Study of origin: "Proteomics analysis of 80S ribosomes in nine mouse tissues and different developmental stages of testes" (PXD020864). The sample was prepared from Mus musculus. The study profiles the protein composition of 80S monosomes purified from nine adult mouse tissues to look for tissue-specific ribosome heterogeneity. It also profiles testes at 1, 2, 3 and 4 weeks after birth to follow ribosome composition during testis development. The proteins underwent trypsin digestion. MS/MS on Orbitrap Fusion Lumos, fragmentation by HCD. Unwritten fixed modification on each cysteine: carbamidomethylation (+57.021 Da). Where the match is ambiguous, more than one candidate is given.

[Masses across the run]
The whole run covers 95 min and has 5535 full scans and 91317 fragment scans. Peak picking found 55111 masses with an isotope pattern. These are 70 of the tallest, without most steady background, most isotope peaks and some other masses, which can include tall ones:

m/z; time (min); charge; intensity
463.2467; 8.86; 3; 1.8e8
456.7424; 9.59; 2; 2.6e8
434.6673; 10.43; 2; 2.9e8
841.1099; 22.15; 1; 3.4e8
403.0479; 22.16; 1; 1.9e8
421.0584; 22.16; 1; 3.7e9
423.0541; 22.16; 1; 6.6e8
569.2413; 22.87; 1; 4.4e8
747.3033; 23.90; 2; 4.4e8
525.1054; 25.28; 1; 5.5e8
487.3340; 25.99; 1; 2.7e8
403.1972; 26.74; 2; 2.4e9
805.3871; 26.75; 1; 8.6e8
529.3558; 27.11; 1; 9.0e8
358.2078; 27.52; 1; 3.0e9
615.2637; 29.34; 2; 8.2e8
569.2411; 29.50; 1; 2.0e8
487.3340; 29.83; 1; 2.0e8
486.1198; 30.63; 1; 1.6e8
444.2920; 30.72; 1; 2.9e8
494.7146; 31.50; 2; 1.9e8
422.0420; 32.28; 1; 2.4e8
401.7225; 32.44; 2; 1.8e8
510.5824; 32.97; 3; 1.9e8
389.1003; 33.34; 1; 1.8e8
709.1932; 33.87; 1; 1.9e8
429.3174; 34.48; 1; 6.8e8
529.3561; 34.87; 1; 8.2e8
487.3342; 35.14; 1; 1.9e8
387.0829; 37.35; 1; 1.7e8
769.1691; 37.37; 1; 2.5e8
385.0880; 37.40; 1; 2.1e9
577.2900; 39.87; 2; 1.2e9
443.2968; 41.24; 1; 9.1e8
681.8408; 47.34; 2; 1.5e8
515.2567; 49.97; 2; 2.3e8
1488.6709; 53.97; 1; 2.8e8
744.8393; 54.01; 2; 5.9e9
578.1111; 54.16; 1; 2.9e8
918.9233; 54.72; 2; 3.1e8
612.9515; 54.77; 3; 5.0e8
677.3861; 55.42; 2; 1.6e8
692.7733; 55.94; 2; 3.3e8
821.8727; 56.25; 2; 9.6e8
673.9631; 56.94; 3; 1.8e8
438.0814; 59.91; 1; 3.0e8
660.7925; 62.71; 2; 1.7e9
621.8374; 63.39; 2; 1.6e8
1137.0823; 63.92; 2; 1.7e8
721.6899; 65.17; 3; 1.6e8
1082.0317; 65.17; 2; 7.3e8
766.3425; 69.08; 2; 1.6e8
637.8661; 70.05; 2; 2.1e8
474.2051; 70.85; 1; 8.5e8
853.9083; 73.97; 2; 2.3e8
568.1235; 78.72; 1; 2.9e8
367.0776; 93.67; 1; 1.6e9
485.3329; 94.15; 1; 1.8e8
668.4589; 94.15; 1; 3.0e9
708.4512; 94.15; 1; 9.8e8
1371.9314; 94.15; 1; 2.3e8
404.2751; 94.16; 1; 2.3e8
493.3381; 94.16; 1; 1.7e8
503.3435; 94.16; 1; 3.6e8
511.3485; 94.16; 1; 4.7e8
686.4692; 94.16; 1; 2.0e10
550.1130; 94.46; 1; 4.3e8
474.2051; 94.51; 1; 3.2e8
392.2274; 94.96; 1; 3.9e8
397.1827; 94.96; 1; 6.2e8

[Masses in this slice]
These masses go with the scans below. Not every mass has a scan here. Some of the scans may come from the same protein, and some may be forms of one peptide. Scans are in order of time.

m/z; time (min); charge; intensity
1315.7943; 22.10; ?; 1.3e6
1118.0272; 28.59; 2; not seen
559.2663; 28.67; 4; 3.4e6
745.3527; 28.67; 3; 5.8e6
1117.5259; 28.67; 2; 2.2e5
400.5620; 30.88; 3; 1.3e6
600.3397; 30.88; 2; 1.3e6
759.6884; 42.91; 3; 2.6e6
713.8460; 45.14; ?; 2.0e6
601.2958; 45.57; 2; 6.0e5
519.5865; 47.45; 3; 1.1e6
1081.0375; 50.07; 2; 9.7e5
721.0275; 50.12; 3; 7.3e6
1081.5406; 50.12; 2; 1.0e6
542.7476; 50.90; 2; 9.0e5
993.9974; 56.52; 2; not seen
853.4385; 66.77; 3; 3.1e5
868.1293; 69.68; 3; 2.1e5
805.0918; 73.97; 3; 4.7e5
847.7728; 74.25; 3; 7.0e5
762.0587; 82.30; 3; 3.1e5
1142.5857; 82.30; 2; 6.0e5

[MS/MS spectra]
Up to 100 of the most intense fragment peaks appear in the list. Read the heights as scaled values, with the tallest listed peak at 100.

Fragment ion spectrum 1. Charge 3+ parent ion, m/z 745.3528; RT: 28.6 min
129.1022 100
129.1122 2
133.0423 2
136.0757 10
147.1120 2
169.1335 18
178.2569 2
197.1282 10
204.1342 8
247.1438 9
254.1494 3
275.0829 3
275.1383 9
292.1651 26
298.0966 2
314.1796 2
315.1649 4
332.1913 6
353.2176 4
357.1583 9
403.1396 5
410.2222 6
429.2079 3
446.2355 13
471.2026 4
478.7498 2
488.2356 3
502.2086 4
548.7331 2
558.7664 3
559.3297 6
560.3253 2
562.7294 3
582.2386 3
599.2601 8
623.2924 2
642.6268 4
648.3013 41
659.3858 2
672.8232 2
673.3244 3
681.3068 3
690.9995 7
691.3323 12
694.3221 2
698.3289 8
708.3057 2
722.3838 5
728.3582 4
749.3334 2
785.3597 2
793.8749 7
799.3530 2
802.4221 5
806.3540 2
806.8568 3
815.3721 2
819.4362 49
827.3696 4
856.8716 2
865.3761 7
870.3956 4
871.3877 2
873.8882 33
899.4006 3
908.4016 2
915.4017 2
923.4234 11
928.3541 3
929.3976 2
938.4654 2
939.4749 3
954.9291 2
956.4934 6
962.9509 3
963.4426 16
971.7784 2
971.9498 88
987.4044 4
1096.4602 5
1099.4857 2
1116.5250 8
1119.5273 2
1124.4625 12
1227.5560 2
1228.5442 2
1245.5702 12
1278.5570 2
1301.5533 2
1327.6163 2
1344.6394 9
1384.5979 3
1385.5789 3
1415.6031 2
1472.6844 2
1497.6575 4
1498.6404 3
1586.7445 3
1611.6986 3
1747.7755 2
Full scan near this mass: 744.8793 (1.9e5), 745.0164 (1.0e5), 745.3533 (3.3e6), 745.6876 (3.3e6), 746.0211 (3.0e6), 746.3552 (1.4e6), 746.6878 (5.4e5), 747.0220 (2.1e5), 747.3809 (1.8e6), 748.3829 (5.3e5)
Candidates, best first:
#1 YKPVCNQVECHPYLNQGK: 99%
Source protein: Estradiol 17 beta-dehydrogenase 5 (Akr1c6, P70694)
Annotated peaks: y1-H2O 129.1022; imm. C(cam) 133.0423; imm. Y 136.0757; y1 147.1120; int(PV-CO) 169.1335; int(PV) 197.1282; y2 204.1342; int(CN) 275.0829; b2-NH3 275.1383; b2 292.1651; int(CH) 298.0966; y3-H2O 314.1796; y3-NH3 315.1649; y3 332.1913; int(PVC) 357.1583; int(CNQ) 403.1396; y7²⁺ 410.2222; y4-NH3 429.2079; y4 446.2355; int(PVCN) 471.2026; y8²⁺ 478.7498; int(VCNQ) 502.2086; y9²⁺ 558.7664; int(PVCNQ) 599.2601; y10²⁺ 623.2924; y16³⁺ 648.3013; y11²⁺ 672.8232; y11²⁺ 13C 673.3244; y17³⁺ 690.9995; y17³⁺ 13C 691.3323; int(PVCNQV) 698.3289; b11²⁺ 708.3057; y6 722.3838; y13-NH3²⁺ 785.3597; y13²⁺ 793.8749; y7 819.4362; y14-NH3²⁺ 865.3761; y14²⁺ 873.8882; y15²⁺ 923.4234; y8-NH3 939.4749; y8 956.4934; y16-H2O²⁺ 962.9509; y16-NH3²⁺ 963.4426; y16²⁺ 971.9498; y9-NH3 1099.4857; y9 1116.5250; y10-H2O 1227.5560; y10-NH3 1228.5442; y10 1245.5702; b10 1278.5570; y11-NH3 1327.6163; y11 1344.6394; b11 1415.6031; y12 1472.6844; y13 1586.7445

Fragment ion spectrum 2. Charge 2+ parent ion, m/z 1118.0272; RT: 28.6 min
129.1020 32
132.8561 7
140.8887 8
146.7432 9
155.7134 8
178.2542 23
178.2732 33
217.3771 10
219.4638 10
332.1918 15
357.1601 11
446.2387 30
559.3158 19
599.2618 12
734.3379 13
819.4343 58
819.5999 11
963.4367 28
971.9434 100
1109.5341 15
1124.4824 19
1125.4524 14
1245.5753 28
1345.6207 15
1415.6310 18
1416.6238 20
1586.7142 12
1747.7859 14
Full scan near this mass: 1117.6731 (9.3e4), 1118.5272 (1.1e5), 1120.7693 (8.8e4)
Candidates, best first:
#1 YKPVCNQVECHPYLNQGK picked at isotope +1: 90%
Source protein: Estradiol 17 beta-dehydrogenase 5 (Akr1c6, P70694)
Annotated peaks: y1-H2O 129.1020; y3 332.1918; int(PVC) 357.1601; y4 446.2387; y5 559.3158; int(PVCNQ) 599.2618; y7 819.4343; y16-NH3²⁺ 963.4367; y16²⁺ 971.9434; y10 1245.5753; b11 1415.6310; b11 13C 1416.6238; y13 1586.7142

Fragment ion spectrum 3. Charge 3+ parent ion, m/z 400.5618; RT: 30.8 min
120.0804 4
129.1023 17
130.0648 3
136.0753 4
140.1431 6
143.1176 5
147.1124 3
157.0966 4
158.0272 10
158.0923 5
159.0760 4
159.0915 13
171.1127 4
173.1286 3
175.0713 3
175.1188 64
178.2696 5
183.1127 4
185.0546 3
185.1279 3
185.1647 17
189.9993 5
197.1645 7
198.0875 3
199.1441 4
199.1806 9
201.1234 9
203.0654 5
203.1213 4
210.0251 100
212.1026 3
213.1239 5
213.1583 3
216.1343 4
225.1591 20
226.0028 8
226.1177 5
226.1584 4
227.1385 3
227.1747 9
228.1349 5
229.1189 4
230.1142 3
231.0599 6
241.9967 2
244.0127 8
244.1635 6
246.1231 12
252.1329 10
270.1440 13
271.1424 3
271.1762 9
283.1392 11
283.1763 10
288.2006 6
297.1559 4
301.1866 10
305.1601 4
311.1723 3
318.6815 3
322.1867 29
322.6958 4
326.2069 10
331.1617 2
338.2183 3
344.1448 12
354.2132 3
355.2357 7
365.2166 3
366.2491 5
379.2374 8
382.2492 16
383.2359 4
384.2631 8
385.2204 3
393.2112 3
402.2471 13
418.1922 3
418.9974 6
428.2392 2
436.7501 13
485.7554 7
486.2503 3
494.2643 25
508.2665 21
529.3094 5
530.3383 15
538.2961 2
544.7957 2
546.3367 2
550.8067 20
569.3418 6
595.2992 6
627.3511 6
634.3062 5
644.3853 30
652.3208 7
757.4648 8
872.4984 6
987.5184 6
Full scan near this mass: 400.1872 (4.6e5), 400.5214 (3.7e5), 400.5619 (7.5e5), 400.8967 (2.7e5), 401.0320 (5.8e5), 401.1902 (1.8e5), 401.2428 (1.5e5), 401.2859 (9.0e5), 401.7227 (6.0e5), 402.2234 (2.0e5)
Candidates, best first:
#1 VLDDLNKNIR: 99%
Source protein: Estradiol 17 beta-dehydrogenase 5 (Akr1c6, P70694)
Annotated peaks: y1-NH3 158.0923; y1 175.1188; a2 185.1647; b2 213.1583; y2-NH3 271.1762; y2 288.2006; y5²⁺ 322.6958; int(LDD) 344.1448; y6²⁺ 379.2374; y3-NH3 385.2204; y3 402.2471; y7-NH3²⁺ 428.2392; y7²⁺ 436.7501; y8-NH3²⁺ 485.7554; y8²⁺ 494.2643; y4 530.3383; b5-H2O 538.2961; y9²⁺ 550.8067; y5-NH3 627.3511; y5 644.3853; b6-H2O 652.3208; y6 757.4648; y7 872.4984; y8 987.5184

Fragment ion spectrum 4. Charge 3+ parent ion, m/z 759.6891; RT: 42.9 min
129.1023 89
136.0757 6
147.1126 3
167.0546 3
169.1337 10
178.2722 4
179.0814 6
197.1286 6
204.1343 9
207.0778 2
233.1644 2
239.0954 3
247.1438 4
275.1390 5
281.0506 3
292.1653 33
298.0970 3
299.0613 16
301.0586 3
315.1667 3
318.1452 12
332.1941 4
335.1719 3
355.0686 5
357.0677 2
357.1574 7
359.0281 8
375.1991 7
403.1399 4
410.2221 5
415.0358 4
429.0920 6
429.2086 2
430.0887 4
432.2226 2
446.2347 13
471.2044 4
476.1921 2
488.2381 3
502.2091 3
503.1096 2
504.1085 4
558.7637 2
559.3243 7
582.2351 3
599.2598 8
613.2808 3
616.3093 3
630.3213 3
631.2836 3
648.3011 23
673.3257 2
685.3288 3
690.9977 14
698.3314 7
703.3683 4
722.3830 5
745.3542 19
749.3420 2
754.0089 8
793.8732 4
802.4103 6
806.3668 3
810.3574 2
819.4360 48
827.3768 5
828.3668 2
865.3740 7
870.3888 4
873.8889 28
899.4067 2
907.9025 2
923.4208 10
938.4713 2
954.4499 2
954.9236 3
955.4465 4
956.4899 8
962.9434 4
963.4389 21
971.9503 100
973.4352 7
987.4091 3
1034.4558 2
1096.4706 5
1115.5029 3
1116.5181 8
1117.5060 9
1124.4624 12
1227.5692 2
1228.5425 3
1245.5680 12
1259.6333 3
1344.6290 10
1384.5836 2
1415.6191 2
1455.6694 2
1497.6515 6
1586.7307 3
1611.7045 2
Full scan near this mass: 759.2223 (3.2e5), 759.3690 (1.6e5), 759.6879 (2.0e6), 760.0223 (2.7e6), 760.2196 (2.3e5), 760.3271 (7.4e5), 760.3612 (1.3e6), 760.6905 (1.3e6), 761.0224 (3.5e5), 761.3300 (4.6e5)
Candidates, best first:
#1 YK[+43.0058]PVCNQVECHPYLNQGK: 45%
#2 [+43.0058]-YKPVCNQVECHPYLNQGK: 40%
Same sequence; the site is what is uncertain.
Source protein: Estradiol 17 beta-dehydrogenase 5 (Akr1c6, P70694)
Annotated peaks, assuming the first: y1-H2O 129.1023; imm. Y 136.0757; y1 147.1126; int(PV-CO) 169.1337; int(PV) 197.1286; y2 204.1343; int(CH) 298.0970; y3-NH3 315.1667; b2-NH3 318.1452; y3 332.1941; b2 335.1719; int(PVC) 357.1574; int(CNQ) 403.1399; y7²⁺ 410.2221; y4-NH3 429.2086; b3 432.2226; y4 446.2347; int(PVCN) 471.2044; int(VCNQ) 502.2091; y9²⁺ 558.7637; y5 559.3243; int(PVCNQ) 599.2598; int(PYLNQ) 616.3093; y16³⁺ 648.3011; int(PYLNQG) 673.3257; int(PVCNQV) 698.3314; y6 722.3830; p-NH3³⁺ 754.0089; y13²⁺ 793.8732; y7-NH3 802.4103; y7 819.4360; y14-NH3²⁺ 865.3740; y14²⁺ 873.8889; b14-NH3²⁺ 907.9025; y15²⁺ 923.4208; y8 956.4899; y16-H2O²⁺ 962.9434; y16-NH3²⁺ 963.4389; y16²⁺ 971.9503; b15²⁺ 973.4352; y9 1116.5181; y10-H2O 1227.5692; y10-NH3 1228.5425; y10 1245.5680; y11 1344.6290; y12-NH3 1455.6694; y13 1586.7307

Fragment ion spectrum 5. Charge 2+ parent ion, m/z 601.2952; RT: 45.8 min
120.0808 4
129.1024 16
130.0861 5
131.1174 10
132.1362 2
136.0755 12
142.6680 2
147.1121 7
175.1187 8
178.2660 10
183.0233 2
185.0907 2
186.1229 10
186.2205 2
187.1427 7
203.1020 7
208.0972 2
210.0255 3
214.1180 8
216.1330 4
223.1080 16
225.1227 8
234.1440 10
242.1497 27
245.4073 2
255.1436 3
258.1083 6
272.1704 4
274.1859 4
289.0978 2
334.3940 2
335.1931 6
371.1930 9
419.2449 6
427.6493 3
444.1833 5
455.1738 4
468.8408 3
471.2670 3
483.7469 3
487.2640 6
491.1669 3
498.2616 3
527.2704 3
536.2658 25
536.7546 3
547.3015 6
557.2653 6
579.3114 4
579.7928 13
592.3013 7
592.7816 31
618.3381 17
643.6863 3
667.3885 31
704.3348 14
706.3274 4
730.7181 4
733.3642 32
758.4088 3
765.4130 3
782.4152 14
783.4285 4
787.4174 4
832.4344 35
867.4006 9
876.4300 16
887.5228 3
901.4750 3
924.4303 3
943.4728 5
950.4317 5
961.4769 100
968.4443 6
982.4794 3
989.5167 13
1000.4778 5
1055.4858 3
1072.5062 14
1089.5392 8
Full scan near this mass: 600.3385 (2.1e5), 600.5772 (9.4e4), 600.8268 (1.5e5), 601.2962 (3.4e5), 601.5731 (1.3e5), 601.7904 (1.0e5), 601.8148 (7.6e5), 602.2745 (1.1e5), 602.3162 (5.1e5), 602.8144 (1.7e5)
Candidates, best first:
#1 [+43.0058]-REDIFYTSK: 65%
#2 none of these: 35%
Source protein: Estradiol 17 beta-dehydrogenase 5 (Akr1c6, P70694) (or a close relative), if the peptide is right
Annotated peaks: imm. F 120.0808; y1-H2O 129.1024; y1-NH3 130.0861; imm. Y 136.0755; y1 147.1121; y2-H2O 216.1330; y2 234.1440; y3 335.1931; y6-NH3²⁺ 371.1930; b3 444.1833; y4 498.2616; b4 557.2653; p-NH3²⁺ 592.7816; b5 704.3348; y6 758.4088; b6 867.4006; b7-H2O 950.4317; b7 968.4443; b8 1055.4858

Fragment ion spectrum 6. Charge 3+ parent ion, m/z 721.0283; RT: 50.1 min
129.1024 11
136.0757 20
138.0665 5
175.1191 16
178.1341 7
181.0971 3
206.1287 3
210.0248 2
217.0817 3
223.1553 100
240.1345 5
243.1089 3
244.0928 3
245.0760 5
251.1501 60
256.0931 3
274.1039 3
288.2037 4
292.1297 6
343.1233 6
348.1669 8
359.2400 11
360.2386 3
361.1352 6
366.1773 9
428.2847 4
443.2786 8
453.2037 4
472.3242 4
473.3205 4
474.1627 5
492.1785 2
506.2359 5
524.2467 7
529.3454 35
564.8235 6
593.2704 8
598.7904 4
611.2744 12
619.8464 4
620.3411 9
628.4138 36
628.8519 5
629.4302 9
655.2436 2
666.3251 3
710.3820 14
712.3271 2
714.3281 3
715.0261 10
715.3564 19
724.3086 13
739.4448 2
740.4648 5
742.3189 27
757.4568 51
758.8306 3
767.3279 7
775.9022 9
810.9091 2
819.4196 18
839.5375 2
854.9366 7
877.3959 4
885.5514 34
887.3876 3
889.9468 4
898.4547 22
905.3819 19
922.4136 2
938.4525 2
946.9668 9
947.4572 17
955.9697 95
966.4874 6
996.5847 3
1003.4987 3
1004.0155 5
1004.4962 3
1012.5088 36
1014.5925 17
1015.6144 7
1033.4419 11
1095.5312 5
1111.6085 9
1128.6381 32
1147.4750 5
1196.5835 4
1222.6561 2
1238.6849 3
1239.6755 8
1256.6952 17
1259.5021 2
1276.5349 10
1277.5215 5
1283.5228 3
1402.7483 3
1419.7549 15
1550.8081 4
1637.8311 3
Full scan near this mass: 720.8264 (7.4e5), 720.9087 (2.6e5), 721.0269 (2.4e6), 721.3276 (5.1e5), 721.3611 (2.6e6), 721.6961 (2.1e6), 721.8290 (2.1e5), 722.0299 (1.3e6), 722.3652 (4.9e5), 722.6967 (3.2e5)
Candidates, best first:
#1 HIDSASMYQNEKEVGLAIR: 99%
Source protein: Estradiol 17 beta-dehydrogenase 5 (Akr1c6, P70694)
Annotated peaks: imm. Y 136.0757; y1 175.1191; a2 223.1553; int(QN) 243.1089; int(NE) 244.0928; b2 251.1501; int(DSA-H2O) 256.0931; int(DSA) 274.1039; y2 288.2037; int(YQ) 292.1297; b3-H2O 348.1669; y3 359.2400; int(DSAS) 361.1352; b3 366.1773; y8²⁺ 443.2786; y4 472.3242; b5-H2O 506.2359; b5 524.2467; y5 529.3454; y10²⁺ 564.8235; b6-H2O 593.2704; b6 611.2744; y11-H2O²⁺ 619.8464; y11-NH3²⁺ 620.3411; y6 628.4138; y11²⁺ 628.8519; y12²⁺ 710.3820; a7 714.3281; p-H2O³⁺ 715.0261; p-NH3³⁺ 715.3564; b7-H2O 724.3086; y7-H2O 739.4448; b7 742.3189; y7 757.4568; b13²⁺ 767.3279; y13²⁺ 775.9022; y14-NH3²⁺ 810.9091; y14²⁺ 819.4196; y15²⁺ 854.9366; y8 885.5514; y16-NH3²⁺ 889.9468; y16²⁺ 898.4547; b8 905.3819; y17-H2O²⁺ 946.9668; y17-NH3²⁺ 947.4572; y17²⁺ 955.9697; y9-H2O 996.5847; y18-H2O²⁺ 1003.4987; y18²⁺ 1012.5088; y9 1014.5925; b9 1033.4419; y10-NH3 1111.6085; y10 1128.6381; b10 1147.4750; y11-H2O 1238.6849; y11-NH3 1239.6755; y11 1256.6952; b11-NH3 1259.5021; b11 1276.5349; y12 1419.7549; y13 1550.8081; y14 1637.8311

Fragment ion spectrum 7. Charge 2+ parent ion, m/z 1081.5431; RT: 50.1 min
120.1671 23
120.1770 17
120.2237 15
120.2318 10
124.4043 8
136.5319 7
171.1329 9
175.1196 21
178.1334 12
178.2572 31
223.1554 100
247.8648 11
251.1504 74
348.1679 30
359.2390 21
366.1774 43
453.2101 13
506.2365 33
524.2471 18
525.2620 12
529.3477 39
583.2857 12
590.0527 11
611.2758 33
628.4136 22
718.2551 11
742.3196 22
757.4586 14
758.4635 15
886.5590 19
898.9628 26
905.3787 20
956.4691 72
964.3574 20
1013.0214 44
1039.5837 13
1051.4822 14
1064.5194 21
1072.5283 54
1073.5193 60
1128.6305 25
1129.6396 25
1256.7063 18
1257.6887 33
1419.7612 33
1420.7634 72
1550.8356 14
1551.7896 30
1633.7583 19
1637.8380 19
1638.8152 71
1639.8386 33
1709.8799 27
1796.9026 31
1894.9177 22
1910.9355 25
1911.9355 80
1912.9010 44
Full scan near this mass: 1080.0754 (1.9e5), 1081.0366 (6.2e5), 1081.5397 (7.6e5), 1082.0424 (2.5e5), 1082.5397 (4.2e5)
Candidates, best first:
#1 HIDSASMYQNEKEVGLAIR picked at isotope +1: 40%
#2 HIDSASMYQ[+0.9840]NEKEVGLAIR: 30%
#3 HIDSASMYQN[+0.9840]EKEVGLAIR: 25%
A deamidated peptide is hard to tell from a heavier isotope of the unmodified one.
Source protein: Estradiol 17 beta-dehydrogenase 5 (Akr1c6, P70694)
Annotated peaks, assuming the first: y1 175.1196; a2 223.1554; b2 251.1504; b3-H2O 348.1679; y3 359.2390; b3 366.1774; b4 453.2101; b5-H2O 506.2365; b5 524.2471; y5 529.3477; a6 583.2857; b6 611.2758; y6 628.4136; b7 742.3196; y7 757.4586; y7 13C 758.4635; b8 905.3787; p-NH3²⁺ 1072.5283; y10 1128.6305; y10 13C 1129.6396; y11 1256.7063; y12 1419.7612; y12 13C 1420.7634; y14 1637.8380; y17 1910.9355; y17 13C 1911.9355

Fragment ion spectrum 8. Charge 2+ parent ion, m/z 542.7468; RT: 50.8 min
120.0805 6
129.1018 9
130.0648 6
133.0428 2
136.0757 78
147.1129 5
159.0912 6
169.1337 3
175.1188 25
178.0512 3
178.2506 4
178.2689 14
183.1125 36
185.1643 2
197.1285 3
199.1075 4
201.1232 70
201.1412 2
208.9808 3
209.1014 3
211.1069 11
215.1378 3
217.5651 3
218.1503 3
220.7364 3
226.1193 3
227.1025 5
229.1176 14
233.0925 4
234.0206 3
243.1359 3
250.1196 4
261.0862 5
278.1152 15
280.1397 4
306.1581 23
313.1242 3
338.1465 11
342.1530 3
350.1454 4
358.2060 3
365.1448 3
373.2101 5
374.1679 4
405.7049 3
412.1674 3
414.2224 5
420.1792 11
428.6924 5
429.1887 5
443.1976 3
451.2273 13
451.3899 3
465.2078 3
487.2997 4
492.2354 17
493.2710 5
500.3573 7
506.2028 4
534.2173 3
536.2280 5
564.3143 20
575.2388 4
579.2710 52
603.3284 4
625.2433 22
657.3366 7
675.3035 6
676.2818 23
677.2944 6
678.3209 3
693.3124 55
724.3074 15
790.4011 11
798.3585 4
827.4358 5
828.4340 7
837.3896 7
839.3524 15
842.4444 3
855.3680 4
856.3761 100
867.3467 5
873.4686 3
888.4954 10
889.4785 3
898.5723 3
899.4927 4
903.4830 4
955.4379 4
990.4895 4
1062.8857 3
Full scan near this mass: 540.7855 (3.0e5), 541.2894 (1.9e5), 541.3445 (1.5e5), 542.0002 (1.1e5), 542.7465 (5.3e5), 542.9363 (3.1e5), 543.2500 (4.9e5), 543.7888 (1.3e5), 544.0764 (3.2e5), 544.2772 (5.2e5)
Candidates, best first:
#1 EVYNSWMR: 99%
Source protein: Peroxisomal trans-2-enoyl-CoA reductase (Pecr, Q99MZ7)
Annotated peaks: imm. Y 136.0757; imm. W 159.0912; y1 175.1188; a2 201.1232; b2-H2O 211.1069; b2 229.1176; int(YN-CO) 250.1196; int(YN) 278.1152; y2 306.1581; int(YNS) 365.1448; b3-H2O 374.1679; y6-NH3²⁺ 420.1792; y6²⁺ 428.6924; y3 492.2354; b5-H2O 575.2388; y4 579.2710; y5-H2O 675.3035; y5-NH3 676.2818; y5 693.3124; y6-NH3 839.3524; y6 856.3761; y7 955.4379

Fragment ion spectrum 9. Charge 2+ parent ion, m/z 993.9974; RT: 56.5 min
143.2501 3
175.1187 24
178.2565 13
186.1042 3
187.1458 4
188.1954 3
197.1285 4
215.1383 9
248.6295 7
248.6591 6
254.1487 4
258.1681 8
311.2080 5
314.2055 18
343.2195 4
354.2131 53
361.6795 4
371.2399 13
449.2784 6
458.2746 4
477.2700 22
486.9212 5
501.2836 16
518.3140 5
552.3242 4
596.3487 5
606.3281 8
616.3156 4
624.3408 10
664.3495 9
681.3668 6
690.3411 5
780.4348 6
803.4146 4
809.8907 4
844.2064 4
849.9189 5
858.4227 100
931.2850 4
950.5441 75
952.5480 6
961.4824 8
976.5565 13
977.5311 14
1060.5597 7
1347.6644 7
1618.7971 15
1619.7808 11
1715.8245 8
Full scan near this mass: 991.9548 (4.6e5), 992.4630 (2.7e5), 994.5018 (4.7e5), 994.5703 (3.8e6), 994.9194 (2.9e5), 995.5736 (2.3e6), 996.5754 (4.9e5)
Candidates, best first:
#1 ASLPPSSSAEVSAIQCNIR: 90%
Source protein: Peroxisomal trans-2-enoyl-CoA reductase (Pecr, Q99MZ7)
Annotated peaks: y1 175.1187; b3-H2O 254.1487; y5 690.3411; y6 803.4146; y15²⁺ 809.8907; y16-NH3²⁺ 849.9189; y16²⁺ 858.4227; y8 961.4824; y9 1060.5597; y12 1347.6644; y15 1618.7971; y16 1715.8245

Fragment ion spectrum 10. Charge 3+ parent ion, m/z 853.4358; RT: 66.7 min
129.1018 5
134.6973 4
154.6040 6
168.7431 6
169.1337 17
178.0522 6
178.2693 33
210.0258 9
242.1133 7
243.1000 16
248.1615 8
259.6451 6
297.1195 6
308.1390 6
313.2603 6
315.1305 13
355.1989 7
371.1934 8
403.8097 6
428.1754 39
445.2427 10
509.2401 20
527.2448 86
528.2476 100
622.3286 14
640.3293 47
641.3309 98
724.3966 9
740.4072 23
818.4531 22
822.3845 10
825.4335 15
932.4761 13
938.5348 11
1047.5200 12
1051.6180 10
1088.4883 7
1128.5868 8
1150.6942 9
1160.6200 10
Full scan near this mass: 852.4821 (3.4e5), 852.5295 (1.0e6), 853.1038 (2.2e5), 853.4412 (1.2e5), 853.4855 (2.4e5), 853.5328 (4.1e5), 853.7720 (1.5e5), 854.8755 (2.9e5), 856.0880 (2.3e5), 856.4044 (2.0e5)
Candidates, best first:
#1 EKQWVDQSSPVLLDNPVLGSM[+15.9949]AK picked at isotope +1: 90%
Source protein: Estradiol 17 beta-dehydrogenase 5 (Akr1c6, P70694)
Annotated peaks: y1-H2O 129.1018; y5-CH4SO 445.2427; y5 509.2401; y6 622.3286; y8 818.4531; y9 932.4761; y10 1047.5200; b9 1088.4883; y11 1160.6200

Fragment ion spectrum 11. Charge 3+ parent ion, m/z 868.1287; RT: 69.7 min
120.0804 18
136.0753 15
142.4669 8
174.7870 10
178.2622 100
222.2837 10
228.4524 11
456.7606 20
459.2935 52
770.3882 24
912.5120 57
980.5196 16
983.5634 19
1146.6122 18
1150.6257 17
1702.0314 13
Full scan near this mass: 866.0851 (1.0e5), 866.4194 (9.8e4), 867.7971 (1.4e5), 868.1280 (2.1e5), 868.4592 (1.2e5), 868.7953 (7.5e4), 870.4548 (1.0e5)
Candidates, best first:
#1 LSDGHFIPILGFGTYAPQEVPKSK picked at isotope +1: 90%
Source protein: Estradiol 17 beta-dehydrogenase 5 (Akr1c6, P70694)
Annotated peaks: imm. F 120.0804; imm. Y 136.0753; y8²⁺ 456.7606; y4 459.2935; b7 770.3882; y8 912.5120; b9 980.5196; y9 983.5634; y10 1146.6122; b11 1150.6257

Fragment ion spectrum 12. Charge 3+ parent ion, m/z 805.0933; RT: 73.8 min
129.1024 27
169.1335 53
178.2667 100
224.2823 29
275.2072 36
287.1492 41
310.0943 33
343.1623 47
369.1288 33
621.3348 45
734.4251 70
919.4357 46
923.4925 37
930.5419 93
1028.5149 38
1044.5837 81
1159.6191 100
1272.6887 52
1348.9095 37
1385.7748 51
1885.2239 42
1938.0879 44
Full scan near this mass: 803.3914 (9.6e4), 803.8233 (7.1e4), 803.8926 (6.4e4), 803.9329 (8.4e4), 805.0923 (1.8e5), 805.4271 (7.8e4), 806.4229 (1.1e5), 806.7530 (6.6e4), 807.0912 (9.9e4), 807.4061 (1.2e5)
Candidates, best first:
#1 QWVDQSSPVLLDNPVLGSMAKK picked at isotope +1: 90%
Source protein: Estradiol 17 beta-dehydrogenase 5 (Akr1c6, P70694)
Annotated peaks: y1-H2O 129.1024; y2 275.2072; a2 287.1492; int(VDQ) 343.1623; y6 621.3348; y7 734.4251; y9 930.5419; y10 1044.5837; y11 1159.6191; y12 1272.6887; y13 1385.7748

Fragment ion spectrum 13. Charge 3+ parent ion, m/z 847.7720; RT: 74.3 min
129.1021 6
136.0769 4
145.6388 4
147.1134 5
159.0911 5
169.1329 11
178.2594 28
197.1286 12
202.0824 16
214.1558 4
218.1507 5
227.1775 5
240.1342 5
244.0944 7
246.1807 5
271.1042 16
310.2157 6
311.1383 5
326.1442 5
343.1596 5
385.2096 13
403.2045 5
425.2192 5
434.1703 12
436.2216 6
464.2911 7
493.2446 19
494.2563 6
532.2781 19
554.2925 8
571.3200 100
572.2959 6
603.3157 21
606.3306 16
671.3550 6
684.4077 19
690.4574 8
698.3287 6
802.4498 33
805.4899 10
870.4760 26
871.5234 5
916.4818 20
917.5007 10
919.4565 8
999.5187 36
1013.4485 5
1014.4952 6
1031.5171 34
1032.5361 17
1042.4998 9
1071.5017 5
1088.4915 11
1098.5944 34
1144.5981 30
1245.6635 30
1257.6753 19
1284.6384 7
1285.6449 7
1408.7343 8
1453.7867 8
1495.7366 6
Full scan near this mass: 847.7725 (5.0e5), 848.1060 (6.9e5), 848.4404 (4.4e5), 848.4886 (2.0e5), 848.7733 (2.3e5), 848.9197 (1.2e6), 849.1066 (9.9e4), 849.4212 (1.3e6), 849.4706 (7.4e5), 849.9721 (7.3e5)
Candidates, best first:
#1 EKQWVDQSSPVLLDNPVLGSMAK: 99%
Source protein: Estradiol 17 beta-dehydrogenase 5 (Akr1c6, P70694)
Annotated peaks: y1-H2O 129.1021; y1 147.1134; imm. W 159.0911; y2 218.1507; b2-H2O 240.1342; int(VDQ) 343.1596; y4 436.2216; y5 493.2446; y6 606.3306; b5 671.3550; y8 802.4498; y9 916.4818; y10-NH3 1014.4952; y10 1031.5171; b9 1088.4915; y11 1144.5981; y12 1257.6753; b11 1284.6384; b11 13C 1285.6449; y14 1453.7867

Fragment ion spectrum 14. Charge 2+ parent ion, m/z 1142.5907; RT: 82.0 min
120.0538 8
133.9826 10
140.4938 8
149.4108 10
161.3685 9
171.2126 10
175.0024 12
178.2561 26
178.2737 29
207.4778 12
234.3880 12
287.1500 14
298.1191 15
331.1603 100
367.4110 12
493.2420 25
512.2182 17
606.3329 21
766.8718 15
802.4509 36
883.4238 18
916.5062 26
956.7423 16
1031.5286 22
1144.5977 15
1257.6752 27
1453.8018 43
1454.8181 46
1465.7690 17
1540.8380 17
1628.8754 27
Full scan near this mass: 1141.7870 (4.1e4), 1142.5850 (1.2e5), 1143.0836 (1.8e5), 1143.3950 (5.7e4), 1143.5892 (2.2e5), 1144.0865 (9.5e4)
Relative to scan 13, the neutral mass is about 257.13 Da lighter. Recurring here: that scan's y5, y6, y8, y10, y11, y12 and y14.
Candidates, best first:
#1 QWVDQSSPVLLDNPVLGSMAK: 90%
Source protein: Estradiol 17 beta-dehydrogenase 5 (Akr1c6, P70694)
Annotated peaks: a2 287.1500; b2-NH3 298.1191; y5 493.2420; b4-NH3 512.2182; y6 606.3329; y8 802.4509; y9 916.5062; y10 1031.5286; y11 1144.5977; y12 1257.6752; y14 1453.8018; y15 1540.8380

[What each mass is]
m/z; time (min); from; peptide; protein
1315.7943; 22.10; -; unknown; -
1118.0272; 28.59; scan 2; YKPVCNQVECHPYLNQGK picked at isotope +1; Akr1c6
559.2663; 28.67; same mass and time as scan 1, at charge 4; YKPVCNQVECHPYLNQGK; Akr1c6
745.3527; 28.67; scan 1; YKPVCNQVECHPYLNQGK; Akr1c6
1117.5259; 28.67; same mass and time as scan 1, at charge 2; YKPVCNQVECHPYLNQGK; Akr1c6
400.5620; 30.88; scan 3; VLDDLNKNIR; Akr1c6
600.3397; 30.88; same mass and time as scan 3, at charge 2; VLDDLNKNIR; Akr1c6
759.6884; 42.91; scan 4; YK[+43.0058]PVCNQVECHPYLNQGK (site uncertain); Akr1c6
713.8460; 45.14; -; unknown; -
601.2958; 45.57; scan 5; [+43.0058]-REDIFYTSK (uncertain); Akr1c6 (or a close relative), if the peptide is right
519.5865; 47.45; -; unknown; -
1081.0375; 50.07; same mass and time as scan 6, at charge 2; HIDSASMYQNEKEVGLAIR; Akr1c6
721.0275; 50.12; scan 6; HIDSASMYQNEKEVGLAIR; Akr1c6
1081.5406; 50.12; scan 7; HIDSASMYQNEKEVGLAIR picked at isotope +1 (uncertain); Akr1c6
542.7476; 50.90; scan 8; EVYNSWMR; Pecr
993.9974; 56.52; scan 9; ASLPPSSSAEVSAIQCNIR; Pecr
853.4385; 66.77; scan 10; EKQWVDQSSPVLLDNPVLGSM[+15.9949]AK picked at isotope +1; Akr1c6
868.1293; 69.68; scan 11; LSDGHFIPILGFGTYAPQEVPKSK picked at isotope +1; Akr1c6
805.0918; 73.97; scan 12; QWVDQSSPVLLDNPVLGSMAKK picked at isotope +1; Akr1c6
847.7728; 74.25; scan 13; EKQWVDQSSPVLLDNPVLGSMAK; Akr1c6
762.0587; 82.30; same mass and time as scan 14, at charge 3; QWVDQSSPVLLDNPVLGSMAK; Akr1c6
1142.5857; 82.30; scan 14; QWVDQSSPVLLDNPVLGSMAK; Akr1c6

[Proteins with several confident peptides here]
- Scans 1, 2, 3, 4, 6, 7, 10, 11, 12, 13 and 14: 7 peptides of Estradiol 17 beta-dehydrogenase 5 (Akr1c6, P70694). These scans cover residues 10-33, 48-66, 184-201, 224-247 and 295-304 of its 323 residues. Scan 5 may belong here too.
- Scans 8 and 9: 2 peptides of Peroxisomal trans-2-enoyl-CoA reductase (Pecr, Q99MZ7). These scans cover residues 64-82 and 141-148 of its 303 residues.